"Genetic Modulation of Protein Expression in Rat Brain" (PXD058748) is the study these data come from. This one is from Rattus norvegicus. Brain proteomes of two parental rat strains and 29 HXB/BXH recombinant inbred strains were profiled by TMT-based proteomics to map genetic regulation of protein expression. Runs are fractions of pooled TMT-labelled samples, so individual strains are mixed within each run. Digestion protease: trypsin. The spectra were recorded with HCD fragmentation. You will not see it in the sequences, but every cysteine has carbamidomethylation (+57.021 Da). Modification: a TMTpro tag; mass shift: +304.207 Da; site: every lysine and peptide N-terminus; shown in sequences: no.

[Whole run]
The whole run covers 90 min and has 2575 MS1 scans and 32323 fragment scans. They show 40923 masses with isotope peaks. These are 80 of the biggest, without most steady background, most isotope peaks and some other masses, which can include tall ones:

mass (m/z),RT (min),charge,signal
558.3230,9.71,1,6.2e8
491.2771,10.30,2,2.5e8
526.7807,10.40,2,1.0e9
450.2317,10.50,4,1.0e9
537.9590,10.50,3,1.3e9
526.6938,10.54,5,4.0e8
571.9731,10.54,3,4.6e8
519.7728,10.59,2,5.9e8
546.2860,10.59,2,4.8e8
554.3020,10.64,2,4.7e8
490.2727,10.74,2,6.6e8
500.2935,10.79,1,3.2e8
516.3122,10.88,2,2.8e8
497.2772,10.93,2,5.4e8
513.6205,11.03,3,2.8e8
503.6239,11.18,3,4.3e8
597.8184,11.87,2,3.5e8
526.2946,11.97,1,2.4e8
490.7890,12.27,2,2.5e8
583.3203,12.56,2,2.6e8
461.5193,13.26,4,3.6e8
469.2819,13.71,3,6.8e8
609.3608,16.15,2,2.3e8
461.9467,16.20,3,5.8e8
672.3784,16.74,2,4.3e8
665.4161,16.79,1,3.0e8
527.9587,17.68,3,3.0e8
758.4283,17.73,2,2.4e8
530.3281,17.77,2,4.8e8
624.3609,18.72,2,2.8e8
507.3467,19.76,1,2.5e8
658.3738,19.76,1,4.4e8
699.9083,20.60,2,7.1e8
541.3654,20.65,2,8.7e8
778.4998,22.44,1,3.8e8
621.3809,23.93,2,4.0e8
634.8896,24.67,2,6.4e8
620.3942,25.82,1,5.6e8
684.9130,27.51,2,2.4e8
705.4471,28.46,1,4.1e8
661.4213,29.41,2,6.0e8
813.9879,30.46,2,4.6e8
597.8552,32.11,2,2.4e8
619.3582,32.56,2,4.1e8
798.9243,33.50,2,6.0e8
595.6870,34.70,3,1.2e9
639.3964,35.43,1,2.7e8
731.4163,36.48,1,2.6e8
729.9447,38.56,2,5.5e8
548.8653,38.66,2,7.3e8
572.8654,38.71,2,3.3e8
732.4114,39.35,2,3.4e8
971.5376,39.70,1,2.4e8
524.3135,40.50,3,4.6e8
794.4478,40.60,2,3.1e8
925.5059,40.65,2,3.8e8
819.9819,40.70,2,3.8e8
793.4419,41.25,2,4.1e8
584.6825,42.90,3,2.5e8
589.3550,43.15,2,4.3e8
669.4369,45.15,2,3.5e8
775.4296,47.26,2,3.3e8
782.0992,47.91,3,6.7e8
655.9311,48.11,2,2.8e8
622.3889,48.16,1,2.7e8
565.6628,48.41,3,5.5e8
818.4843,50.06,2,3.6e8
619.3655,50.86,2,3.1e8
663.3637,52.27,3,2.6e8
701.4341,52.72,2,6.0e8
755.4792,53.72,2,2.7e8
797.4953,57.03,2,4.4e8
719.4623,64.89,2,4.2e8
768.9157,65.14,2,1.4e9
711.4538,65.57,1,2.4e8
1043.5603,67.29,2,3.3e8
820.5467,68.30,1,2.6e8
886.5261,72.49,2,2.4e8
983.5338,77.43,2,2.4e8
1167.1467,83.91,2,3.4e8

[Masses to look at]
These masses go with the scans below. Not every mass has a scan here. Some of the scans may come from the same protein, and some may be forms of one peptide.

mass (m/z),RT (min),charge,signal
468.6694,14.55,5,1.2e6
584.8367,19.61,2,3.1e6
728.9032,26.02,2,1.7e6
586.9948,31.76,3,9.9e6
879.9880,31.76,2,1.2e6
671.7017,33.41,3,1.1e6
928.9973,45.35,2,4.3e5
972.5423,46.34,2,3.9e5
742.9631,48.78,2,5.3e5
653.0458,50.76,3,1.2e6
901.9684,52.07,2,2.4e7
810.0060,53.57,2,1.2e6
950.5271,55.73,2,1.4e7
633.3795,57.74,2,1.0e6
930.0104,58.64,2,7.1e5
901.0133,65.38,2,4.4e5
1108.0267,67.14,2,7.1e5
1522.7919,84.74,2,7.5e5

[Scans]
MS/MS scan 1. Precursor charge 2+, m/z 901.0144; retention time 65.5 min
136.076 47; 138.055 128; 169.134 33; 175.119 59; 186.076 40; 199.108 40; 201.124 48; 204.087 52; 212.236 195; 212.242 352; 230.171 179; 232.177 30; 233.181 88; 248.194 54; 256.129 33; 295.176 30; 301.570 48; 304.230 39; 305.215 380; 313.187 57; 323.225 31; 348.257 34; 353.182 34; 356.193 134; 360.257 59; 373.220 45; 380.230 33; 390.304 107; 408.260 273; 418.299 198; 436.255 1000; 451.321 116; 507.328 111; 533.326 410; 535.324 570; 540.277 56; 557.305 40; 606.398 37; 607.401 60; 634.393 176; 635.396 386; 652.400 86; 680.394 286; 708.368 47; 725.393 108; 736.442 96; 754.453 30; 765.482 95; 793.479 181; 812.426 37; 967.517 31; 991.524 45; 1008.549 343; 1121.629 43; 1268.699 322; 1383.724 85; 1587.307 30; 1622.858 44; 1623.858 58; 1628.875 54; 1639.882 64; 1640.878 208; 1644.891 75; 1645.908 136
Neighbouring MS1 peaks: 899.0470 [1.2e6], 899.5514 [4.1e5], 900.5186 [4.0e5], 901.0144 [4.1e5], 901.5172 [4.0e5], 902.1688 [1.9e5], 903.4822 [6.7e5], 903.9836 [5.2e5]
Call: IDFIPVSPAPSPTR
Probability correct: 99%
Source protein: P2R1A-PPP2R2A-interacting phosphatase regulator 1 (Pabir1, Q6AYT4)
Fragment assignments:
136.076 47 = unassigned; 138.055 128 = unassigned; 169.134 33 = unassigned; 175.119 59 = y1; 186.076 40 = unassigned; 199.108 40 = unassigned; 201.124 48 = unassigned; 204.087 52 = unassigned; 212.236 195 = unassigned; 212.242 352 = unassigned; 230.171 179 = unassigned; 232.177 30 = unassigned; 233.181 88 = unassigned; 248.194 54 = unassigned; 256.129 33 = internal SPA; 295.176 30 = unassigned; 301.570 48 = unassigned; 304.230 39 = unassigned; 305.215 380 = cleaved tag; 313.187 57 = unassigned; 323.225 31 = unassigned; 348.257 34 = unassigned; 353.182 34 = internal SPAP; 356.193 134 = y3-17; 360.257 59 = unassigned; 373.220 45 = y3; 380.230 33 = unassigned; 390.304 107 = a1; 408.260 273 = unassigned; 418.299 198 = b1; 436.255 1000 = unassigned; 451.321 116 = unassigned; 507.328 111 = unassigned; 533.326 410 = b2; 535.324 570 = unassigned; 540.277 56 = y5-17; 557.305 40 = y5; 606.398 37 = unassigned; 607.401 60 = unassigned; 634.393 176 = unassigned; 635.396 386 = unassigned; 652.400 86 = a3; 680.394 286 = b3; 708.368 47 = y7-17; 725.393 108 = y7; 736.442 96 = unassigned; 754.453 30 = unassigned; 765.482 95 = a4; 793.479 181 = b4; 812.426 37 = y8; 967.517 31 = unassigned; 991.524 45 = y10-17; 1008.549 343 = y10; 1121.629 43 = y11; 1268.699 322 = y12; 1383.724 85 = y13; 1587.307 30 = unassigned; 1622.858 44 = unassigned; 1623.858 58 = unassigned; 1628.875 54 = unassigned; 1639.882 64 = unassigned; 1640.878 208 = unassigned; 1644.891 75 = unassigned; 1645.908 136 = unassigned

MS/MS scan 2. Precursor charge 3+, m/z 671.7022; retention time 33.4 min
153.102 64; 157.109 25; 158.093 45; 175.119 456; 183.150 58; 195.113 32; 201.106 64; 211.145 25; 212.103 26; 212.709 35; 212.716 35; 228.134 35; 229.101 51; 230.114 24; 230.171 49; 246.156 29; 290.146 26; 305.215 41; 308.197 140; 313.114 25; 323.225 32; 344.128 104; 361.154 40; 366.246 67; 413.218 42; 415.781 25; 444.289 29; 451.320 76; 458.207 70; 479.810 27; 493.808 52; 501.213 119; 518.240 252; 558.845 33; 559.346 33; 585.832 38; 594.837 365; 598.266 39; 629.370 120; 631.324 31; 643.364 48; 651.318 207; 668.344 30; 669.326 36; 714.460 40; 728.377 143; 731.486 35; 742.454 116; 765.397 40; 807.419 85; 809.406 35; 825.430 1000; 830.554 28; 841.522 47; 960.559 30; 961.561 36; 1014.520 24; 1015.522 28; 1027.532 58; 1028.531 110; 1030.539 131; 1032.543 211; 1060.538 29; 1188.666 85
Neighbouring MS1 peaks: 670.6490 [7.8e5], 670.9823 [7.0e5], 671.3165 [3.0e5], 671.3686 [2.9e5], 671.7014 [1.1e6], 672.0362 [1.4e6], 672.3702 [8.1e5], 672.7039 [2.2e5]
Call: RQGIVQSDPPIPMDR
Probability correct: 99%
Source protein: ADP-ribosylation factor-binding protein GGA3 (Gga3, A0A0G2JV04)
Fragment assignments:
153.102 64 = unassigned; 157.109 25 = y1-18; 158.093 45 = y1-17; 175.119 456 = y1; 183.150 58 = internal PI-28; 195.113 32 = internal PP; 201.106 64 = internal PM-28; 211.145 25 = internal PI; 212.103 26 = unassigned; 212.709 35 = unassigned; 212.716 35 = unassigned; 228.134 35 = internal VQ; 229.101 51 = internal PM; 230.114 24 = unassigned; 230.171 49 = unassigned; 246.156 29 = unassigned; 290.146 26 = y2; 305.215 41 = cleaved tag; 308.197 140 = internal PPI; 313.114 25 = unassigned; 323.225 32 = unassigned; 344.128 104 = internal PMD; 361.154 40 = unassigned; 366.246 67 = unassigned; 413.218 42 = y7^2; 415.781 25 = unassigned; 444.289 29 = unassigned; 451.320 76 = unassigned; 458.207 70 = unassigned; 479.810 27 = unassigned; 493.808 52 = b6^2; 501.213 119 = y4-17; 518.240 252 = y4; 558.845 33 = unassigned; 559.346 33 = unassigned; 585.832 38 = b8-18^2; 594.837 365 = b8^2; 598.266 39 = unassigned; 629.370 120 = b3-17; 631.324 31 = y5; 643.364 48 = b9^2; 651.318 207 = internal PPIPMD; 668.344 30 = unassigned; 669.326 36 = unassigned; 714.460 40 = unassigned; 728.377 143 = y6; 731.486 35 = unassigned; 742.454 116 = b4-17; 765.397 40 = unassigned; 807.419 85 = y7-18; 809.406 35 = unassigned; 825.430 1000 = y7; 830.554 28 = unassigned; 841.522 47 = b5-17; 960.559 30 = unassigned; 961.561 36 = unassigned; 1014.520 24 = unassigned; 1015.522 28 = unassigned; 1027.532 58 = unassigned; 1028.531 110 = unassigned; 1030.539 131 = unassigned; 1032.543 211 = unassigned; 1060.538 29 = unassigned; 1188.666 85 = b8

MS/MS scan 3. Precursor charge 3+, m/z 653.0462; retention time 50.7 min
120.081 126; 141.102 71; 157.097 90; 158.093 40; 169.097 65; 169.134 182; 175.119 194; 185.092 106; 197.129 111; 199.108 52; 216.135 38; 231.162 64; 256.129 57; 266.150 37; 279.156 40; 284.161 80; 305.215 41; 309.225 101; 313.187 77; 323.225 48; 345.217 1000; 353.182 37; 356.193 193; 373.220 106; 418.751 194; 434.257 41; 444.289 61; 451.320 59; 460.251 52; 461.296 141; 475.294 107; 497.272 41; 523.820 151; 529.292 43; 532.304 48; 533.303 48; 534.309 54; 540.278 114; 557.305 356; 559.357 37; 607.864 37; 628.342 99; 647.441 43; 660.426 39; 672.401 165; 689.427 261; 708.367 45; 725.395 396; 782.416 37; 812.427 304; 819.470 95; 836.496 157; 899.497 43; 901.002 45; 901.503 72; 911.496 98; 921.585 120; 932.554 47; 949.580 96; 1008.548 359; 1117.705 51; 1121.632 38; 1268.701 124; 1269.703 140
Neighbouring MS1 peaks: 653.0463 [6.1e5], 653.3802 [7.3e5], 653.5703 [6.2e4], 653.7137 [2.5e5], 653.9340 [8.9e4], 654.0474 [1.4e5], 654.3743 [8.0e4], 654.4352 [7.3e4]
Compared with scan 1, the neutral mass is about 156.10 Da heavier. Recurring here: scan 1's y1, y3, y5, y7, y8, y10, y11 and y12. Moved by the same mass: that scan's b2 to 689.427 (b3 here), b3 to 836.496 (b4 here), b4 to 949.580 (b5 here).
Call: RIDFIPVSPAPSPTR
Probability correct: 99%
Source protein: P2R1A-PPP2R2A-interacting phosphatase regulator 1 (Pabir1, Q6AYT4)
Fragment assignments:
120.081 126 = imm(F); 141.102 71 = internal PA-28; 157.097 90 = internal SP-28; 158.093 40 = y1-17; 169.097 65 = internal PA; 169.134 182 = internal PV-28; 175.119 194 = y1; 185.092 106 = internal SP; 197.129 111 = internal PV; 199.108 52 = internal PT; 216.135 38 = unassigned; 231.162 64 = b1^2; 256.129 57 = internal SPA; 266.150 37 = internal PAP; 279.156 40 = y5^2; 284.161 80 = internal PVS; 305.215 41 = cleaved tag; 309.225 101 = unassigned; 313.187 77 = unassigned; 323.225 48 = unassigned; 345.217 1000 = b3^2; 353.182 37 = internal SPAP; 356.193 193 = y3-17; 373.220 106 = y3; 418.751 194 = b4^2; 434.257 41 = unassigned; 444.289 61 = unassigned; 451.320 59 = unassigned; 460.251 52 = y4; 461.296 141 = unassigned; 475.294 107 = b5^2; 497.272 41 = unassigned; 523.820 151 = b6^2; 529.292 43 = unassigned; 532.304 48 = unassigned; 533.303 48 = unassigned; 534.309 54 = unassigned; 540.278 114 = y5-17; 557.305 356 = y5; 559.357 37 = unassigned; 607.864 37 = b8-18^2; 628.342 99 = y6; 647.441 43 = unassigned; 660.426 39 = unassigned; 672.401 165 = b3-17; 689.427 261 = b3; 708.367 45 = y7-17; 725.395 396 = y7; 782.416 37 = unassigned; 812.427 304 = y8; 819.470 95 = b4-17; 836.496 157 = b4; 899.497 43 = unassigned; 901.002 45 = unassigned; 901.503 72 = unassigned; 911.496 98 = y9; 921.585 120 = a5; 932.554 47 = b5-17; 949.580 96 = b5; 1008.548 359 = y10; 1117.705 51 = unassigned; 1121.632 38 = y11; 1268.701 124 = y12; 1269.703 140 = y12 isotope

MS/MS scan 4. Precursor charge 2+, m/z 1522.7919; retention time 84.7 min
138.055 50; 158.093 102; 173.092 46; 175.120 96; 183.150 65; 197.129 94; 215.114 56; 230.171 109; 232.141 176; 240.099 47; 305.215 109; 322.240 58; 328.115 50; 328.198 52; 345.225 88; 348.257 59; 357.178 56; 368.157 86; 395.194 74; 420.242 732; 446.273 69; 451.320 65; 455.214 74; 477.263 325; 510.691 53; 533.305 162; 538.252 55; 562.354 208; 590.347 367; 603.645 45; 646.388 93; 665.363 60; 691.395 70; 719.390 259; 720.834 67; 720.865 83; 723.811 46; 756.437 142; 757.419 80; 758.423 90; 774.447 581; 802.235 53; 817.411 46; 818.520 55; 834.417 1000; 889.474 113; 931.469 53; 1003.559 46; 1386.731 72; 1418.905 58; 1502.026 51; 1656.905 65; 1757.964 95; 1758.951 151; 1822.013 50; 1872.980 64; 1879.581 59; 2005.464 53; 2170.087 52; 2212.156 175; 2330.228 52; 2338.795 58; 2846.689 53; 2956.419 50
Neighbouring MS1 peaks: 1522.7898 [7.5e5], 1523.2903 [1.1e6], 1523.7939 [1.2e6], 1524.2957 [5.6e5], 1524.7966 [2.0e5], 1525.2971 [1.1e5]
Call: DGLEDPLEDTGLVQQQLDQLSTIGR
Probability correct: 99%
Source protein: Exportin 7 (Xpo7, A0A0G2JWA3)
Fragment assignments:
138.055 50 = unassigned; 158.093 102 = y1-17; 173.092 46 = unassigned; 175.120 96 = y1; 183.150 65 = unassigned; 197.129 94 = unassigned; 215.114 56 = y2-17; 230.171 109 = unassigned; 232.141 176 = y2; 240.099 47 = unassigned; 305.215 109 = cleaved tag; 322.240 58 = unassigned; 328.115 50 = unassigned; 328.198 52 = y3-17; 345.225 88 = y3; 348.257 59 = unassigned; 357.178 56 = internal QLD; 368.157 86 = unassigned; 395.194 74 = unassigned; 420.242 732 = b1; 446.273 69 = y4; 451.320 65 = unassigned; 455.214 74 = internal LEDP; 477.263 325 = b2; 510.691 53 = unassigned; 533.305 162 = y5; 538.252 55 = unassigned; 562.354 208 = a3; 590.347 367 = b3; 603.645 45 = unassigned; 646.388 93 = y6; 665.363 60 = unassigned; 691.395 70 = a4; 719.390 259 = b4; 720.834 67 = unassigned; 720.865 83 = unassigned; 723.811 46 = unassigned; 756.437 142 = y7-18; 757.419 80 = y7-17; 758.423 90 = unassigned; 774.447 581 = y7; 802.235 53 = unassigned; 817.411 46 = unassigned; 818.520 55 = unassigned; 834.417 1000 = b5; 889.474 113 = y8; 931.469 53 = b6; 1003.559 46 = unassigned; 1386.731 72 = y12; 1418.905 58 = unassigned; 1502.026 51 = unassigned; 1656.905 65 = unassigned; 1757.964 95 = unassigned; 1758.951 151 = unassigned; 1822.013 50 = unassigned; 1872.980 64 = unassigned; 1879.581 59 = unassigned; 2005.464 53 = unassigned; 2170.087 52 = unassigned; 2212.156 175 = unassigned; 2330.228 52 = unassigned; 2338.795 58 = unassigned; 2846.689 53 = unassigned; 2956.419 50 = unassigned

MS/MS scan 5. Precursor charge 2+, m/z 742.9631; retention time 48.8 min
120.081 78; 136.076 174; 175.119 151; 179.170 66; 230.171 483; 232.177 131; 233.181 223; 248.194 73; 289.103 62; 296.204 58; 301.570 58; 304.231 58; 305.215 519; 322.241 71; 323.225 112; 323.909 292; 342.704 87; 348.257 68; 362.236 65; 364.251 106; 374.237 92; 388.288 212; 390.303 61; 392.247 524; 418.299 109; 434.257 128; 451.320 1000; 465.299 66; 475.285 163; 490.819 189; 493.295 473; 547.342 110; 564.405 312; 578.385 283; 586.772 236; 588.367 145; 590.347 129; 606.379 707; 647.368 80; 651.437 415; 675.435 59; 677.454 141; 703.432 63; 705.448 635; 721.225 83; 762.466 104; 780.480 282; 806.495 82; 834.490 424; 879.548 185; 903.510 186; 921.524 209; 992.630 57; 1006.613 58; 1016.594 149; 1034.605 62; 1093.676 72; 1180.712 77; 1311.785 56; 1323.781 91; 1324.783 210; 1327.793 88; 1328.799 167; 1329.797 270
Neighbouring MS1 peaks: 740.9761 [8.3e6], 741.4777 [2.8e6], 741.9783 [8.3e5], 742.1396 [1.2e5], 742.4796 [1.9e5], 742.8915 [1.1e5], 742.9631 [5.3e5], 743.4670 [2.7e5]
Call: STLVESLK
Probability correct: 99%
Source protein: Death-associated protein kinase 1 (Dapk1, A0A0G2K5V8)
Fragment assignments:
120.081 78 = unassigned; 136.076 174 = unassigned; 175.119 151 = unassigned; 179.170 66 = unassigned; 230.171 483 = unassigned; 232.177 131 = unassigned; 233.181 223 = unassigned; 248.194 73 = unassigned; 289.103 62 = unassigned; 296.204 58 = unassigned; 301.570 58 = unassigned; 304.231 58 = unassigned; 305.215 519 = cleaved tag; 322.241 71 = unassigned; 323.225 112 = unassigned; 323.909 292 = unassigned; 342.704 87 = unassigned; 348.257 68 = unassigned; 362.236 65 = unassigned; 364.251 106 = a1; 374.237 92 = unassigned; 388.288 212 = unassigned; 390.303 61 = unassigned; 392.247 524 = b1; 418.299 109 = unassigned; 434.257 128 = unassigned; 451.320 1000 = y1; 465.299 66 = a2; 475.285 163 = b2-18; 490.819 189 = unassigned; 493.295 473 = b2; 547.342 110 = y7^2; 564.405 312 = y2; 578.385 283 = a3; 586.772 236 = unassigned; 588.367 145 = b3-18; 590.347 129 = unassigned; 606.379 707 = b3; 647.368 80 = unassigned; 651.437 415 = y3; 675.435 59 = unassigned; 677.454 141 = a4; 703.432 63 = unassigned; 705.448 635 = b4; 721.225 83 = unassigned; 762.466 104 = y4-18; 780.480 282 = y4; 806.495 82 = a5; 834.490 424 = b5; 879.548 185 = y5; 903.510 186 = b6-18; 921.524 209 = b6; 992.630 57 = y6; 1006.613 58 = a7; 1016.594 149 = b7-18; 1034.605 62 = b7; 1093.676 72 = y7; 1180.712 77 = unassigned; 1311.785 56 = unassigned; 1323.781 91 = unassigned; 1324.783 210 = unassigned; 1327.793 88 = unassigned; 1328.799 167 = unassigned; 1329.797 270 = unassigned

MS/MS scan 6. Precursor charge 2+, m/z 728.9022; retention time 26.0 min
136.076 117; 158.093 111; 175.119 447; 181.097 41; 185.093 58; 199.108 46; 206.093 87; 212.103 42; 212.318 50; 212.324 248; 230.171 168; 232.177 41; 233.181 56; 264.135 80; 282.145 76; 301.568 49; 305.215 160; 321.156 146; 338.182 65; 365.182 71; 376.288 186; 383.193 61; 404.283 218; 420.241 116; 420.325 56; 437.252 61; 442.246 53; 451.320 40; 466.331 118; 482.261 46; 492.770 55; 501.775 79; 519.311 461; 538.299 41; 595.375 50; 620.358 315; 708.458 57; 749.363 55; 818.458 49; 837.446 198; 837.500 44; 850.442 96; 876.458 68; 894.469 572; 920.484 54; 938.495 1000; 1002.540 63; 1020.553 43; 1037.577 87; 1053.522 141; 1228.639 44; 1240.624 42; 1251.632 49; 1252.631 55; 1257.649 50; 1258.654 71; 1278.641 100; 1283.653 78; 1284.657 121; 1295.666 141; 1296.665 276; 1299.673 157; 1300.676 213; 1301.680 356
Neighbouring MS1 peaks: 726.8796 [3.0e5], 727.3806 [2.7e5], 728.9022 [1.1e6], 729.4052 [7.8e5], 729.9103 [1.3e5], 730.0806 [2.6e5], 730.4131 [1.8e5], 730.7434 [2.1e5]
Call: VDTPTTTVYR
Probability correct: 99%
Source protein: threonine--tRNA ligase (Tars3, A0A8I6AAW1)
Fragment assignments:
136.076 117 = imm(Y); 158.093 111 = y1-17; 175.119 447 = y1; 181.097 41 = internal TP-18; 185.093 58 = unassigned; 199.108 46 = internal TP; 206.093 87 = unassigned; 212.103 42 = unassigned; 212.318 50 = unassigned; 212.324 248 = unassigned; 230.171 168 = unassigned; 232.177 41 = unassigned; 233.181 56 = unassigned; 264.135 80 = unassigned; 282.145 76 = unassigned; 301.568 49 = unassigned; 305.215 160 = cleaved tag; 321.156 146 = y2-17; 338.182 65 = y2; 365.182 71 = unassigned; 376.288 186 = a1; 383.193 61 = unassigned; 404.283 218 = b1; 420.241 116 = unassigned; 420.325 56 = unassigned; 437.252 61 = y3; 442.246 53 = unassigned; 451.320 40 = unassigned; 466.331 118 = unassigned; 482.261 46 = unassigned; 492.770 55 = unassigned; 501.775 79 = unassigned; 519.311 461 = b2; 538.299 41 = y4; 595.375 50 = unassigned; 620.358 315 = b3; 708.458 57 = unassigned; 749.363 55 = unassigned; 818.458 49 = b5; 837.446 198 = y7; 837.500 44 = unassigned; 850.442 96 = unassigned; 876.458 68 = unassigned; 894.469 572 = unassigned; 920.484 54 = y8-18; 938.495 1000 = y8; 1002.540 63 = b7-18; 1020.553 43 = b7; 1037.577 87 = unassigned; 1053.522 141 = y9; 1228.639 44 = unassigned; 1240.624 42 = unassigned; 1251.632 49 = unassigned; 1252.631 55 = unassigned; 1257.649 50 = unassigned; 1258.654 71 = unassigned; 1278.641 100 = unassigned; 1283.653 78 = unassigned; 1284.657 121 = unassigned; 1295.666 141 = unassigned; 1296.665 276 = unassigned; 1299.673 157 = unassigned; 1300.676 213 = unassigned; 1301.680 356 = unassigned

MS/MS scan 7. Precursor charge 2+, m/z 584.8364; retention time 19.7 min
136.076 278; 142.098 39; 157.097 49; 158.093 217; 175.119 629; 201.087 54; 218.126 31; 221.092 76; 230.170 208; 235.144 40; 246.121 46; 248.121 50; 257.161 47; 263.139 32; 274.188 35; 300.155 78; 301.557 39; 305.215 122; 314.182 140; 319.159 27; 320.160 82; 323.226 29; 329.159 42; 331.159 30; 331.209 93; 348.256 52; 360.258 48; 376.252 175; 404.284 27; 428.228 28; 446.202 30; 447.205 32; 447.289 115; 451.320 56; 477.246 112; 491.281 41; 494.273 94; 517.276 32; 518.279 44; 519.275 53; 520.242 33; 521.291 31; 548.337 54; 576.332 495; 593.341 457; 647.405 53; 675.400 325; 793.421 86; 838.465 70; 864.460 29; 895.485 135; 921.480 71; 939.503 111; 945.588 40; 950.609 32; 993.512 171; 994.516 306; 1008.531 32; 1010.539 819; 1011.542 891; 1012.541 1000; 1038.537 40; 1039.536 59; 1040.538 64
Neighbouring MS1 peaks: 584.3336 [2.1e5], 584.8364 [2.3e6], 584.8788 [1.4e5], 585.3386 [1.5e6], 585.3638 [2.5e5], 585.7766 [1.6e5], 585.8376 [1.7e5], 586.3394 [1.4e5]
Call: AAEVYGVR
Probability correct: 99%
Source protein: Transgelin-3 (Tagln3, P37805)
Fragment assignments:
136.076 278 = imm(Y); 142.098 39 = unassigned; 157.097 49 = internal GV; 158.093 217 = y1-17; 175.119 629 = y1; 201.087 54 = internal AE; 218.126 31 = unassigned; 221.092 76 = internal YG; 230.170 208 = unassigned; 235.144 40 = internal VY-28; 246.121 46 = unassigned; 248.121 50 = unassigned; 257.161 47 = y2-17; 263.139 32 = internal VY; 274.188 35 = y2; 300.155 78 = internal AEV; 301.557 39 = unassigned; 305.215 122 = cleaved tag; 314.182 140 = y3-17; 319.159 27 = unassigned; 320.160 82 = internal VYG; 323.226 29 = unassigned; 329.159 42 = unassigned; 331.159 30 = unassigned; 331.209 93 = y3; 348.256 52 = a1; 360.258 48 = unassigned; 376.252 175 = b1; 404.284 27 = unassigned; 428.228 28 = unassigned; 446.202 30 = unassigned; 447.205 32 = unassigned; 447.289 115 = b2; 451.320 56 = unassigned; 477.246 112 = y4-17; 491.281 41 = unassigned; 494.273 94 = y4; 517.276 32 = unassigned; 518.279 44 = unassigned; 519.275 53 = unassigned; 520.242 33 = unassigned; 521.291 31 = unassigned; 548.337 54 = a3; 576.332 495 = b3; 593.341 457 = y5; 647.405 53 = a4; 675.400 325 = b4; 793.421 86 = y7; 838.465 70 = b5; 864.460 29 = unassigned; 895.485 135 = b6; 921.480 71 = unassigned; 939.503 111 = unassigned; 945.588 40 = unassigned; 950.609 32 = unassigned; 993.512 171 = unassigned; 994.516 306 = unassigned; 1008.531 32 = unassigned; 1010.539 819 = unassigned; 1011.542 891 = unassigned; 1012.541 1000 = unassigned; 1038.537 40 = unassigned; 1039.536 59 = unassigned; 1040.538 64 = unassigned

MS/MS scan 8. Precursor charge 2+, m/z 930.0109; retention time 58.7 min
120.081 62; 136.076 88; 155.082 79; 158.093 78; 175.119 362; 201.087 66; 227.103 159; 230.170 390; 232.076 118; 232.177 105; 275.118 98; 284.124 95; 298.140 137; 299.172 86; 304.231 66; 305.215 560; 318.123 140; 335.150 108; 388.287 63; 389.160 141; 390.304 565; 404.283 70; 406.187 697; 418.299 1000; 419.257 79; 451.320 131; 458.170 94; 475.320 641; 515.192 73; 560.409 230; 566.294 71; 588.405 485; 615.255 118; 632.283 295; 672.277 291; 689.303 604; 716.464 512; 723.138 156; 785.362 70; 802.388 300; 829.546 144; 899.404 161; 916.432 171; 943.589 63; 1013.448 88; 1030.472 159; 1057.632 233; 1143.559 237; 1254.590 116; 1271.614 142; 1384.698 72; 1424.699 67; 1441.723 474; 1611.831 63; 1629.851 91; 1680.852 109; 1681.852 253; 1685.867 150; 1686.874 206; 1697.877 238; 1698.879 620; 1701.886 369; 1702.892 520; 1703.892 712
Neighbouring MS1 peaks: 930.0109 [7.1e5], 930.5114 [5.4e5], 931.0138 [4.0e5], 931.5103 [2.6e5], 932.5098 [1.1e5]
Call: LGLQLNNLGPEACR
Probability correct: 99%
Source protein: NLR family member X1 (Nlrx1, Q5FVQ8)
Fragment assignments:
120.081 62 = unassigned; 136.076 88 = unassigned; 155.082 79 = internal GP; 158.093 78 = y1-17; 175.119 362 = y1; 201.087 66 = internal EA; 227.103 159 = internal PE; 230.170 390 = unassigned; 232.076 118 = internal AC; 232.177 105 = unassigned; 275.118 98 = unassigned; 284.124 95 = internal GPE; 298.140 137 = internal PEA; 299.172 86 = internal GLQ; 304.231 66 = unassigned; 305.215 560 = cleaved tag; 318.123 140 = y2-17; 335.150 108 = y2; 388.287 63 = unassigned; 389.160 141 = y3-17; 390.304 565 = a1; 404.283 70 = unassigned; 406.187 697 = y3; 418.299 1000 = b1; 419.257 79 = unassigned; 451.320 131 = unassigned; 458.170 94 = internal PEAC; 475.320 641 = b2; 515.192 73 = unassigned; 560.409 230 = a3; 566.294 71 = unassigned; 588.405 485 = b3; 615.255 118 = y5-17; 632.283 295 = y5; 672.277 291 = y6-17; 689.303 604 = y6; 716.464 512 = b4; 723.138 156 = unassigned; 785.362 70 = y7-17; 802.388 300 = y7; 829.546 144 = b5; 899.404 161 = y8-17; 916.432 171 = y8; 943.589 63 = b6; 1013.448 88 = y9-17; 1030.472 159 = y9; 1057.632 233 = b7; 1143.559 237 = y10; 1254.590 116 = y11-17; 1271.614 142 = y11; 1384.698 72 = y12; 1424.699 67 = y13-17; 1441.723 474 = y13; 1611.831 63 = unassigned; 1629.851 91 = unassigned; 1680.852 109 = unassigned; 1681.852 253 = unassigned; 1685.867 150 = unassigned; 1686.874 206 = unassigned; 1697.877 238 = unassigned; 1698.879 620 = unassigned; 1701.886 369 = unassigned; 1702.892 520 = unassigned; 1703.892 712 = unassigned

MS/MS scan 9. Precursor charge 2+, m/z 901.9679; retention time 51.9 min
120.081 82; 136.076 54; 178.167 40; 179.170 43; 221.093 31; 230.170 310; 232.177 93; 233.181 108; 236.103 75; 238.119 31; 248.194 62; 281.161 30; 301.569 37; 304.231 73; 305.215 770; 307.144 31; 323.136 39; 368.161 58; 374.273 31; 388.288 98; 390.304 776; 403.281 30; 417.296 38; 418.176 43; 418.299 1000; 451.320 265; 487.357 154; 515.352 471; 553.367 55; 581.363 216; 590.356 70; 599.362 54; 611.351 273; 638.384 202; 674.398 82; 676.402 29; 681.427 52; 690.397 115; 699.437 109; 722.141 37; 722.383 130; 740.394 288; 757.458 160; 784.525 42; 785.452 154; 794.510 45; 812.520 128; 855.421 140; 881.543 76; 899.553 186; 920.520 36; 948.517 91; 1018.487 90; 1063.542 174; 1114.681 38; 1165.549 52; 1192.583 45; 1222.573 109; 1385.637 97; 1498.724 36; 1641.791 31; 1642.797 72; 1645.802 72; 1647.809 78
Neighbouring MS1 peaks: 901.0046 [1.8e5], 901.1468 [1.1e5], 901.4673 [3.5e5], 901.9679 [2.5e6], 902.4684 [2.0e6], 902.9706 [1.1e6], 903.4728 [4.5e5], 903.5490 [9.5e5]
Call: IYGFYDECK
Probability correct: 99%
Source protein: Serine/threonine-protein phosphatase PP1-alpha catalytic subunit (Ppp1ca, P62138) (or a close relative)
Fragment assignments:
120.081 82 = imm(F); 136.076 54 = imm(Y); 178.167 40 = unassigned; 179.170 43 = unassigned; 221.093 31 = internal YG; 230.170 310 = unassigned; 232.177 93 = unassigned; 233.181 108 = unassigned; 236.103 75 = unassigned; 238.119 31 = unassigned; 248.194 62 = unassigned; 281.161 30 = unassigned; 301.569 37 = unassigned; 304.231 73 = unassigned; 305.215 770 = cleaved tag; 307.144 31 = unassigned; 323.136 39 = unassigned; 368.161 58 = internal YGF; 374.273 31 = unassigned; 388.288 98 = unassigned; 390.304 776 = a1; 403.281 30 = unassigned; 417.296 38 = unassigned; 418.176 43 = unassigned; 418.299 1000 = b1; 451.320 265 = y1; 487.357 154 = unassigned; 515.352 471 = unassigned; 553.367 55 = a2; 581.363 216 = b2; 590.356 70 = unassigned; 599.362 54 = unassigned; 611.351 273 = y2; 638.384 202 = b3; 674.398 82 = unassigned; 676.402 29 = unassigned; 681.427 52 = unassigned; 690.397 115 = unassigned; 699.437 109 = unassigned; 722.141 37 = unassigned; 722.383 130 = y3-18; 740.394 288 = y3; 757.458 160 = a4; 784.525 42 = unassigned; 785.452 154 = b4; 794.510 45 = unassigned; 812.520 128 = unassigned; 855.421 140 = y4; 881.543 76 = unassigned; 899.553 186 = unassigned; 920.520 36 = a5; 948.517 91 = b5; 1018.487 90 = y5; 1063.542 174 = b6; 1114.681 38 = unassigned; 1165.549 52 = y6; 1192.583 45 = b7; 1222.573 109 = y7; 1385.637 97 = y8; 1498.724 36 = unassigned; 1641.791 31 = unassigned; 1642.797 72 = unassigned; 1645.802 72 = unassigned; 1647.809 78 = unassigned

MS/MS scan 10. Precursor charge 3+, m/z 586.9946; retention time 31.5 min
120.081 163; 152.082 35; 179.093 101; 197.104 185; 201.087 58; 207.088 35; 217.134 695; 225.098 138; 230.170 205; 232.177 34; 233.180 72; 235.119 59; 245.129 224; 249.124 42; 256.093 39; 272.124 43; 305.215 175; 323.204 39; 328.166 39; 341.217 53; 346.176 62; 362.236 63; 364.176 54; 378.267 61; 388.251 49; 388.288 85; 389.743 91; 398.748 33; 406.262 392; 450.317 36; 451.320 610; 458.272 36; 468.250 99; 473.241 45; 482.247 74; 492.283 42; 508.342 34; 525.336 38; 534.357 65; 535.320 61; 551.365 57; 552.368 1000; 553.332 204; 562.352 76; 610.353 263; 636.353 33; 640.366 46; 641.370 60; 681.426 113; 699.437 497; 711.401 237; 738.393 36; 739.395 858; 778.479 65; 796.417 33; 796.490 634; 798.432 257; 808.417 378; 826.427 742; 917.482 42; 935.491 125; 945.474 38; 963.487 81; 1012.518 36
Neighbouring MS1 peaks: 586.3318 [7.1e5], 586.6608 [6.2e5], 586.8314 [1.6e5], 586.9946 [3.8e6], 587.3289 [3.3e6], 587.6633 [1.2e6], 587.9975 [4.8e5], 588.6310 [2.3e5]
Call: TFGESHPFTK
Probability correct: 99%
Source protein: Leukotriene A-4 hydrolase (Lta4h, P30349)
Fragment assignments:
120.081 163 = imm(F); 152.082 35 = unassigned; 179.093 101 = unassigned; 197.104 185 = internal SH-28; 201.087 58 = unassigned; 207.088 35 = internal SH-18; 217.134 695 = internal PF-28; 225.098 138 = internal SH; 230.170 205 = unassigned; 232.177 34 = unassigned; 233.180 72 = unassigned; 235.119 59 = internal HP; 245.129 224 = internal PF; 249.124 42 = internal FT; 256.093 39 = unassigned; 272.124 43 = unassigned; 305.215 175 = cleaved tag; 323.204 39 = unassigned; 328.166 39 = internal PFT-18; 341.217 53 = y3-18^2; 346.176 62 = internal PFT; 362.236 63 = unassigned; 364.176 54 = unassigned; 378.267 61 = a1; 388.251 49 = unassigned; 388.288 85 = unassigned; 389.743 91 = y4-18^2; 398.748 33 = y4^2; 406.262 392 = b1; 450.317 36 = unassigned; 451.320 610 = y1; 458.272 36 = y5-18^2; 468.250 99 = unassigned; 473.241 45 = b6-18^2; 482.247 74 = b6^2; 492.283 42 = unassigned; 508.342 34 = unassigned; 525.336 38 = a2; 534.357 65 = y2-18; 535.320 61 = b2-18; 551.365 57 = unassigned; 552.368 1000 = y2; 553.332 204 = b2; 562.352 76 = unassigned; 610.353 263 = b3; 636.353 33 = unassigned; 640.366 46 = unassigned; 641.370 60 = unassigned; 681.426 113 = y3-18; 699.437 497 = y3; 711.401 237 = a4; 738.393 36 = unassigned; 739.395 858 = b4; 778.479 65 = y4-18; 796.417 33 = unassigned; 796.490 634 = y4; 798.432 257 = a5; 808.417 378 = b5-18; 826.427 742 = b5; 917.482 42 = unassigned; 935.491 125 = a6; 945.474 38 = b6-18; 963.487 81 = b6; 1012.518 36 = unassigned

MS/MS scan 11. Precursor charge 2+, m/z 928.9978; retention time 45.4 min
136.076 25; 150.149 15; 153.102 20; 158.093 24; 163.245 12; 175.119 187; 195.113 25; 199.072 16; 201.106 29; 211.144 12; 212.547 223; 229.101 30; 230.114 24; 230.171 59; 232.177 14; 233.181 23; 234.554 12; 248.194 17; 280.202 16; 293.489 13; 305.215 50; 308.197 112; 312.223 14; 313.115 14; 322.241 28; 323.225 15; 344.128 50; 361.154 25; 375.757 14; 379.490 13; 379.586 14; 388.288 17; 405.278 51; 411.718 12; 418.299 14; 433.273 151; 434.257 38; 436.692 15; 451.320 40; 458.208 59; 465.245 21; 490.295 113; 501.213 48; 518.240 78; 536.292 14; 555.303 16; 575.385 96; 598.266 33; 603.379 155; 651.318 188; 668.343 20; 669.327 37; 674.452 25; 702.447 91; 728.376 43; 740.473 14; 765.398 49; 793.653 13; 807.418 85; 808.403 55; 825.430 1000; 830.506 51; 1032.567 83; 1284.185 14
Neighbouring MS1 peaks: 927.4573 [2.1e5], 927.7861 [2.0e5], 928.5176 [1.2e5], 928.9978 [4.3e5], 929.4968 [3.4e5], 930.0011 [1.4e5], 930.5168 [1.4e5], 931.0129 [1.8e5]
Relative to scan 2, this peptide measures about 156.10 Da lighter. Recurring here: that scan's y1, y4, y6 and y7. Shifted by that mass: that scan's b8 to 1032.567 (b7 here).
Call: QGIVQSDPPIPMDR
Probability correct: 99%
Source protein: ADP-ribosylation factor-binding protein GGA3 (Gga3, A0A0G2JV04)
Fragment assignments:
136.076 25 = unassigned; 150.149 15 = unassigned; 153.102 20 = unassigned; 158.093 24 = y1-17; 163.245 12 = unassigned; 175.119 187 = y1; 195.113 25 = internal PP; 199.072 16 = unassigned; 201.106 29 = internal PM-28; 211.144 12 = internal PI; 212.547 223 = unassigned; 229.101 30 = internal PM; 230.114 24 = unassigned; 230.171 59 = unassigned; 232.177 14 = unassigned; 233.181 23 = unassigned; 234.554 12 = unassigned; 248.194 17 = unassigned; 280.202 16 = unassigned; 293.489 13 = unassigned; 305.215 50 = cleaved tag; 308.197 112 = internal PPI; 312.223 14 = unassigned; 313.115 14 = unassigned; 322.241 28 = unassigned; 323.225 15 = unassigned; 344.128 50 = internal PMD; 361.154 25 = unassigned; 375.757 14 = unassigned; 379.490 13 = unassigned; 379.586 14 = unassigned; 388.288 17 = unassigned; 405.278 51 = a1; 411.718 12 = unassigned; 418.299 14 = unassigned; 433.273 151 = b1; 434.257 38 = unassigned; 436.692 15 = unassigned; 451.320 40 = unassigned; 458.208 59 = unassigned; 465.245 21 = unassigned; 490.295 113 = b2; 501.213 48 = y4-17; 518.240 78 = y4; 536.292 14 = internal PPIPM; 555.303 16 = unassigned; 575.385 96 = a3; 598.266 33 = unassigned; 603.379 155 = b3; 651.318 188 = internal PPIPMD; 668.343 20 = unassigned; 669.327 37 = unassigned; 674.452 25 = a4; 702.447 91 = b4; 728.376 43 = y6; 740.473 14 = unassigned; 765.398 49 = unassigned; 793.653 13 = unassigned; 807.418 85 = y7-18; 808.403 55 = y7-17; 825.430 1000 = y7; 830.506 51 = b5; 1032.567 83 = b7; 1284.185 14 = unassigned

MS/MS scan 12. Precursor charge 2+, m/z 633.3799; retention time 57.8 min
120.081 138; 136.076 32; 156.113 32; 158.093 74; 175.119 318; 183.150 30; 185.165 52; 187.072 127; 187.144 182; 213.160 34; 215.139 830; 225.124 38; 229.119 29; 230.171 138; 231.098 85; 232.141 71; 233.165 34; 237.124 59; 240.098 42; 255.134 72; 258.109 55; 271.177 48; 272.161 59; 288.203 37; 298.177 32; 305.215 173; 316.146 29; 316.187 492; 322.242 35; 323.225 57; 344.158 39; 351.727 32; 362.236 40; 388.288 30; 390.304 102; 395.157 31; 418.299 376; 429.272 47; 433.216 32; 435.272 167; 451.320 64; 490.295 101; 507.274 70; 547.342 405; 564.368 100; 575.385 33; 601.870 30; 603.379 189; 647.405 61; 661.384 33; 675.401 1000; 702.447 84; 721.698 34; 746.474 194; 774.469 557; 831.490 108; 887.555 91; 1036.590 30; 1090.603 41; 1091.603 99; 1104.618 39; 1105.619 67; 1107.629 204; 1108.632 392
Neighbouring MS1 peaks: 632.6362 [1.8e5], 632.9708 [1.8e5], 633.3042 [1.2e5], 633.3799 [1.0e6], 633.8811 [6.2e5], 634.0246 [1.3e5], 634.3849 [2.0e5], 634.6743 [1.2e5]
Call: GQLVEFLR
Probability correct: 99%
Source protein: Cyclin-G-associated kinase (Gak, P97874)
Fragment assignments:
120.081 138 = imm(F); 136.076 32 = unassigned; 156.113 32 = unassigned; 158.093 74 = y1-17; 175.119 318 = y1; 183.150 30 = unassigned; 185.165 52 = unassigned; 187.072 127 = unassigned; 187.144 182 = unassigned; 213.160 34 = unassigned; 215.139 830 = unassigned; 225.124 38 = unassigned; 229.119 29 = unassigned; 230.171 138 = unassigned; 231.098 85 = unassigned; 232.141 71 = unassigned; 233.165 34 = unassigned; 237.124 59 = unassigned; 240.098 42 = unassigned; 255.134 72 = unassigned; 258.109 55 = unassigned; 271.177 48 = y2-17; 272.161 59 = unassigned; 288.203 37 = y2; 298.177 32 = unassigned; 305.215 173 = cleaved tag; 316.146 29 = unassigned; 316.187 492 = unassigned; 322.242 35 = unassigned; 323.225 57 = unassigned; 344.158 39 = unassigned; 351.727 32 = unassigned; 362.236 40 = b1; 388.288 30 = unassigned; 390.304 102 = unassigned; 395.157 31 = unassigned; 418.299 376 = unassigned; 429.272 47 = unassigned; 433.216 32 = unassigned; 435.272 167 = y3; 451.320 64 = unassigned; 490.295 101 = b2; 507.274 70 = unassigned; 547.342 405 = unassigned; 564.368 100 = unassigned; 575.385 33 = a3; 601.870 30 = unassigned; 603.379 189 = b3; 647.405 61 = unassigned; 661.384 33 = unassigned; 675.401 1000 = unassigned; 702.447 84 = b4; 721.698 34 = unassigned; 746.474 194 = unassigned; 774.469 557 = unassigned; 831.490 108 = b5; 887.555 91 = unassigned; 1036.590 30 = unassigned; 1090.603 41 = unassigned; 1091.603 99 = unassigned; 1104.618 39 = unassigned; 1105.619 67 = unassigned; 1107.629 204 = unassigned; 1108.632 392 = unassigned

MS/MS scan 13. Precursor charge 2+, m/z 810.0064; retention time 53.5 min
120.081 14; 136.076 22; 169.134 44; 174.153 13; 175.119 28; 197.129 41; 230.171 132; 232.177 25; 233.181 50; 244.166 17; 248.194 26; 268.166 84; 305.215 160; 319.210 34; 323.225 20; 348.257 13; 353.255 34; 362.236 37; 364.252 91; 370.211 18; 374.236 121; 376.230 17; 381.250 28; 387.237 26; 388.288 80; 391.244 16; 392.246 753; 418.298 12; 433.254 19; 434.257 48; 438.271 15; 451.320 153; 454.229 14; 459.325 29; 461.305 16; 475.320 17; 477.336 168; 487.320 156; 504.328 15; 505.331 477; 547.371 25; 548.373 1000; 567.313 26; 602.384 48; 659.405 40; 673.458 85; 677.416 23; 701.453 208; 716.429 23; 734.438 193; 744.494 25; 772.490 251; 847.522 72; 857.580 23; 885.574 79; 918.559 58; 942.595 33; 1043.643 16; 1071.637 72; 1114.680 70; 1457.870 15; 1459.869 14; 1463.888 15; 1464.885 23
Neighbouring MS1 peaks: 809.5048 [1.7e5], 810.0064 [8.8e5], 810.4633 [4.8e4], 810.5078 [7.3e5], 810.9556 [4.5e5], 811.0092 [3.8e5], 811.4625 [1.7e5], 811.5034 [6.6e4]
Call: SLPVAIGEPK
Probability correct: 99%
Source protein: N-terminal EF-hand calcium-binding protein 2 (Necab2, F1LQY6)
Fragment assignments:
120.081 14 = unassigned; 136.076 22 = unassigned; 169.134 44 = internal PV-28; 174.153 13 = unassigned; 175.119 28 = unassigned; 197.129 41 = internal PV; 230.171 132 = unassigned; 232.177 25 = unassigned; 233.181 50 = unassigned; 244.166 17 = unassigned; 248.194 26 = unassigned; 268.166 84 = internal PVA; 305.215 160 = cleaved tag; 319.210 34 = unassigned; 323.225 20 = unassigned; 348.257 13 = unassigned; 353.255 34 = unassigned; 362.236 37 = unassigned; 364.252 91 = a1; 370.211 18 = unassigned; 374.236 121 = unassigned; 376.230 17 = unassigned; 381.250 28 = internal LPVA; 387.237 26 = unassigned; 388.288 80 = unassigned; 391.244 16 = unassigned; 392.246 753 = b1; 418.298 12 = unassigned; 433.254 19 = unassigned; 434.257 48 = unassigned; 438.271 15 = internal PVAIG; 451.320 153 = y1; 454.229 14 = unassigned; 459.325 29 = unassigned; 461.305 16 = unassigned; 475.320 17 = unassigned; 477.336 168 = a2; 487.320 156 = b2-18; 504.328 15 = unassigned; 505.331 477 = b2; 547.371 25 = unassigned; 548.373 1000 = y2; 567.313 26 = internal PVAIGE; 602.384 48 = b3; 659.405 40 = y3-18; 673.458 85 = a4; 677.416 23 = y3; 701.453 208 = b4; 716.429 23 = y4-18; 734.438 193 = y4; 744.494 25 = a5; 772.490 251 = b5; 847.522 72 = y5; 857.580 23 = a6; 885.574 79 = b6; 918.559 58 = y6; 942.595 33 = b7; 1043.643 16 = a8; 1071.637 72 = b8; 1114.680 70 = y8; 1457.870 15 = unassigned; 1459.869 14 = unassigned; 1463.888 15 = unassigned; 1464.885 23 = unassigned

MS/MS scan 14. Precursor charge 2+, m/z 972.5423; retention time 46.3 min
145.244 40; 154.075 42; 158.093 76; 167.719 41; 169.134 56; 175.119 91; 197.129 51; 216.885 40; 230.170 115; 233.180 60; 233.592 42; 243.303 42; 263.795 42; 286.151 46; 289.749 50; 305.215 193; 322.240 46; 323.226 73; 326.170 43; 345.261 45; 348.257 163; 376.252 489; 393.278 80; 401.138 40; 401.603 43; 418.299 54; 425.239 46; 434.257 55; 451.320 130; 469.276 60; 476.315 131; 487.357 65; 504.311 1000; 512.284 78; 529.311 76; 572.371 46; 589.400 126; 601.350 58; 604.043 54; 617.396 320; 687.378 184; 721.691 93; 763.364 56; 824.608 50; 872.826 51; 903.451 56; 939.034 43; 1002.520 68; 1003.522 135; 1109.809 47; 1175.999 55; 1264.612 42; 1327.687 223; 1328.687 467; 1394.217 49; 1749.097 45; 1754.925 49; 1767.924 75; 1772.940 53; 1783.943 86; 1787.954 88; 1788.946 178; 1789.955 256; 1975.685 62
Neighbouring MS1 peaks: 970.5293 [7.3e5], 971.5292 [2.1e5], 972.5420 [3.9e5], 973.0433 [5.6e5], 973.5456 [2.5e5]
Call: AQIPVEVSESAPVGTR
Probability correct: 99%
Source protein: Protocadherin-8 (Pcdh8, D3ZE55)
Fragment assignments:
145.244 40 = unassigned; 154.075 42 = unassigned; 158.093 76 = y1-17; 167.719 41 = unassigned; 169.134 56 = internal PV-28; 175.119 91 = y1; 197.129 51 = internal PV; 216.885 40 = unassigned; 230.170 115 = unassigned; 233.180 60 = unassigned; 233.592 42 = unassigned; 243.303 42 = unassigned; 263.795 42 = unassigned; 286.151 46 = unassigned; 289.749 50 = unassigned; 305.215 193 = cleaved tag; 322.240 46 = unassigned; 323.226 73 = unassigned; 326.170 43 = internal PVE; 345.261 45 = unassigned; 348.257 163 = a1; 376.252 489 = b1; 393.278 80 = unassigned; 401.138 40 = unassigned; 401.603 43 = unassigned; 418.299 54 = unassigned; 425.239 46 = internal PVEV; 434.257 55 = unassigned; 451.320 130 = unassigned; 469.276 60 = unassigned; 476.315 131 = a2; 487.357 65 = unassigned; 504.311 1000 = b2; 512.284 78 = y5-17; 529.311 76 = y5; 572.371 46 = unassigned; 589.400 126 = a3; 601.350 58 = unassigned; 604.043 54 = unassigned; 617.396 320 = b3; 687.378 184 = y7; 721.691 93 = unassigned; 763.364 56 = unassigned; 824.608 50 = unassigned; 872.826 51 = unassigned; 903.451 56 = y9; 939.034 43 = unassigned; 1002.520 68 = y10; 1003.522 135 = unassigned; 1109.809 47 = unassigned; 1175.999 55 = unassigned; 1264.612 42 = unassigned; 1327.687 223 = y13; 1328.687 467 = unassigned; 1394.217 49 = unassigned; 1749.097 45 = unassigned; 1754.925 49 = unassigned; 1767.924 75 = unassigned; 1772.940 53 = unassigned; 1783.943 86 = unassigned; 1787.954 88 = unassigned; 1788.946 178 = unassigned; 1789.955 256 = unassigned; 1975.685 62 = unassigned

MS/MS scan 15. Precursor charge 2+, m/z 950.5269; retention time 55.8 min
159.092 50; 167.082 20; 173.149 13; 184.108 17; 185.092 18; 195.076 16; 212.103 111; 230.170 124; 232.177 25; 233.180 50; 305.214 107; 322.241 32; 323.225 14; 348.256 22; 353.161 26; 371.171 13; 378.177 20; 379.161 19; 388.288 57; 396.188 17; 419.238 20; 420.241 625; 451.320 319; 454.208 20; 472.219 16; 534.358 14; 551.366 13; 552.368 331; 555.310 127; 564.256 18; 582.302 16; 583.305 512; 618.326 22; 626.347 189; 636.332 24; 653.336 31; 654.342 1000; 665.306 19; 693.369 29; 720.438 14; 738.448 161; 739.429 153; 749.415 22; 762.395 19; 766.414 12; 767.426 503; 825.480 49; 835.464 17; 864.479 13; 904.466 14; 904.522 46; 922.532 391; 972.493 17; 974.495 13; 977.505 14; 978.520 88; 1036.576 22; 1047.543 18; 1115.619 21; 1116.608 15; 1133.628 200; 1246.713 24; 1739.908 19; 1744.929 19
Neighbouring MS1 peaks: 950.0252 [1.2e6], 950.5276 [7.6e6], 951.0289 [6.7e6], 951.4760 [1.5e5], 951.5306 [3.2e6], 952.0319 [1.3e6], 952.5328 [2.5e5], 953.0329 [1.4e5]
Call: DYALPNPSWTK
Probability correct: 99%
Source protein: Acyl-coenzyme A thioesterase THEM4 (Them4, Q566R0)
Fragment assignments:
159.092 50 = imm(W); 167.082 20 = internal PS-18; 173.149 13 = unassigned; 184.108 17 = internal PN-28; 185.092 18 = internal PS; 195.076 16 = unassigned; 212.103 111 = internal PN; 230.170 124 = unassigned; 232.177 25 = unassigned; 233.180 50 = unassigned; 305.214 107 = cleaved tag; 322.241 32 = unassigned; 323.225 14 = unassigned; 348.256 22 = unassigned; 353.161 26 = internal PSW-18; 371.171 13 = internal PSW; 378.177 20 = unassigned; 379.161 19 = unassigned; 388.288 57 = unassigned; 396.188 17 = internal PNPS; 419.238 20 = unassigned; 420.241 625 = b1; 451.320 319 = y1; 454.208 20 = unassigned; 472.219 16 = internal PSWT; 534.358 14 = y2-18; 551.366 13 = unassigned; 552.368 331 = y2; 555.310 127 = a2; 564.256 18 = unassigned; 582.302 16 = unassigned; 583.305 512 = b2; 618.326 22 = unassigned; 626.347 189 = a3; 636.332 24 = b3-18; 653.336 31 = unassigned; 654.342 1000 = b3; 665.306 19 = unassigned; 693.369 29 = unassigned; 720.438 14 = y3-18; 738.448 161 = y3; 739.429 153 = a4; 749.415 22 = b4-18; 762.395 19 = unassigned; 766.414 12 = unassigned; 767.426 503 = b4; 825.480 49 = y4; 835.464 17 = unassigned; 864.479 13 = b5; 904.466 14 = unassigned; 904.522 46 = y5-18; 922.532 391 = y5; 972.493 17 = unassigned; 974.495 13 = unassigned; 977.505 14 = unassigned; 978.520 88 = b6; 1036.576 22 = y6; 1047.543 18 = unassigned; 1115.619 21 = y7-18; 1116.608 15 = y7-17; 1133.628 200 = y7; 1246.713 24 = y8; 1739.908 19 = unassigned; 1744.929 19 = unassigned

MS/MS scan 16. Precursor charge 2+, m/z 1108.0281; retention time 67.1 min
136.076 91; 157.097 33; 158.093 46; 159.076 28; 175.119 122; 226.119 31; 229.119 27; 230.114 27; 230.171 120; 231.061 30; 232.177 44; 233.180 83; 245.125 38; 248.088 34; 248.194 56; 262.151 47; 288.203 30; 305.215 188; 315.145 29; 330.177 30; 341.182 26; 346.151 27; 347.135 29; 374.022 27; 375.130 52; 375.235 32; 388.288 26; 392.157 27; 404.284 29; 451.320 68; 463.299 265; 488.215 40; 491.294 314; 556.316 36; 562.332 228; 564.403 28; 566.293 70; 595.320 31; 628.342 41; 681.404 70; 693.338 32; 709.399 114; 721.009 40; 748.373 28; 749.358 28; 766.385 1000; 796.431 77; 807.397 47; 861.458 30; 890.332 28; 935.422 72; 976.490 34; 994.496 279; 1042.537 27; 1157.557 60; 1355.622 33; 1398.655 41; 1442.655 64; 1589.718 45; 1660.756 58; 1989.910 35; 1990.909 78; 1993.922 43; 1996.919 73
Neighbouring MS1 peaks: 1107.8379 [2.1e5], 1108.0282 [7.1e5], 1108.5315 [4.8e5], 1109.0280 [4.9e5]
Call: WAFSM[Oxidation]YDLDGNGYISR
Probability correct: 99%
Source protein: Neuron-specific calcium-binding protein hippocalcin (Hpca, P84076) (or a close relative)
Fragment assignments:
136.076 91 = imm(Y); 157.097 33 = unassigned; 158.093 46 = y1-17; 159.076 28 = unassigned; 175.119 122 = y1; 226.119 31 = unassigned; 229.119 27 = internal DL; 230.114 27 = unassigned; 230.171 120 = unassigned; 231.061 30 = unassigned; 232.177 44 = unassigned; 233.180 83 = unassigned; 245.125 38 = y2-17; 248.088 34 = unassigned; 248.194 56 = unassigned; 262.151 47 = y2; 288.203 30 = unassigned; 305.215 188 = cleaved tag; 315.145 29 = unassigned; 330.177 30 = unassigned; 341.182 26 = unassigned; 346.151 27 = unassigned; 347.135 29 = unassigned; 374.022 27 = unassigned; 375.130 52 = unassigned; 375.235 32 = y3; 388.288 26 = unassigned; 392.157 27 = internal GNGY; 404.284 29 = unassigned; 451.320 68 = unassigned; 463.299 265 = a1; 488.215 40 = unassigned; 491.294 314 = b1; 556.316 36 = unassigned; 562.332 228 = b2; 564.403 28 = unassigned; 566.293 70 = unassigned; 595.320 31 = y5; 628.342 41 = unassigned; 681.404 70 = a3; 693.338 32 = unassigned; 709.399 114 = b3; 721.009 40 = unassigned; 748.373 28 = y7-18; 749.358 28 = y7-17; 766.385 1000 = y7; 796.431 77 = b4; 807.397 47 = unassigned; 861.458 30 = unassigned; 890.332 28 = unassigned; 935.422 72 = unassigned; 976.490 34 = y9-18; 994.496 279 = y9; 1042.537 27 = b6-64; 1157.557 60 = b7-64; 1355.622 33 = y12-64; 1398.655 41 = unassigned; 1442.655 64 = y13-64; 1589.718 45 = y14-64; 1660.756 58 = y15-64; 1989.910 35 = unassigned; 1990.909 78 = unassigned; 1993.922 43 = unassigned; 1996.919 73 = unassigned

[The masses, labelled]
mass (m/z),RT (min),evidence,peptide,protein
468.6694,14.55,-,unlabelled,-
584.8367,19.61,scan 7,AAEVYGVR,Tagln3
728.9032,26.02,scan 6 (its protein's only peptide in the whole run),VDTPTTTVYR,Tars3 (rests on one peptide)
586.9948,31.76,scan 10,TFGESHPFTK,Lta4h
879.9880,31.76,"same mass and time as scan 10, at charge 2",TFGESHPFTK,Lta4h
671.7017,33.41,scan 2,RQGIVQSDPPIPMDR,Gga3
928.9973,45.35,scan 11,QGIVQSDPPIPMDR,Gga3
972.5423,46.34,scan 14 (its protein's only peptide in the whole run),AQIPVEVSESAPVGTR,Pcdh8 (rests on one peptide)
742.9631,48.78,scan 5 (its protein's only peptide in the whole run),STLVESLK,Dapk1 (rests on one peptide)
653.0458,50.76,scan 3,RIDFIPVSPAPSPTR,Pabir1
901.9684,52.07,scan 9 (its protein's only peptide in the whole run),IYGFYDECK,Ppp1ca (or a close relative) (rests on one peptide)
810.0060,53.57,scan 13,SLPVAIGEPK,Necab2
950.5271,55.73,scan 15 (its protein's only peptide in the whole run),DYALPNPSWTK,Them4 (rests on one peptide)
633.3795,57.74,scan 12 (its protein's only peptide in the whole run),GQLVEFLR,Gak (rests on one peptide)
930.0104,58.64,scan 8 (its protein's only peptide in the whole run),LGLQLNNLGPEACR,Nlrx1 (rests on one peptide)
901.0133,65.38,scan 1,IDFIPVSPAPSPTR,Pabir1
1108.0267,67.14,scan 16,WAFSM[Oxidation]YDLDGNGYISR,Hpca (or a close relative)
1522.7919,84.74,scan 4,DGLEDPLEDTGLVQQQLDQLSTIGR,Xpo7

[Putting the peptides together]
- Scans 1 and 3: 2 peptides of P2R1A-PPP2R2A-interacting phosphatase regulator 1 (Pabir1, Q6AYT4). These scans cover residues 135-149 of its 286 residues.
- Scans 2 and 11: 2 peptides of ADP-ribosylation factor-binding protein GGA3 (Gga3, A0A0G2JV04). These scans cover residues 140-154 of its 727 residues.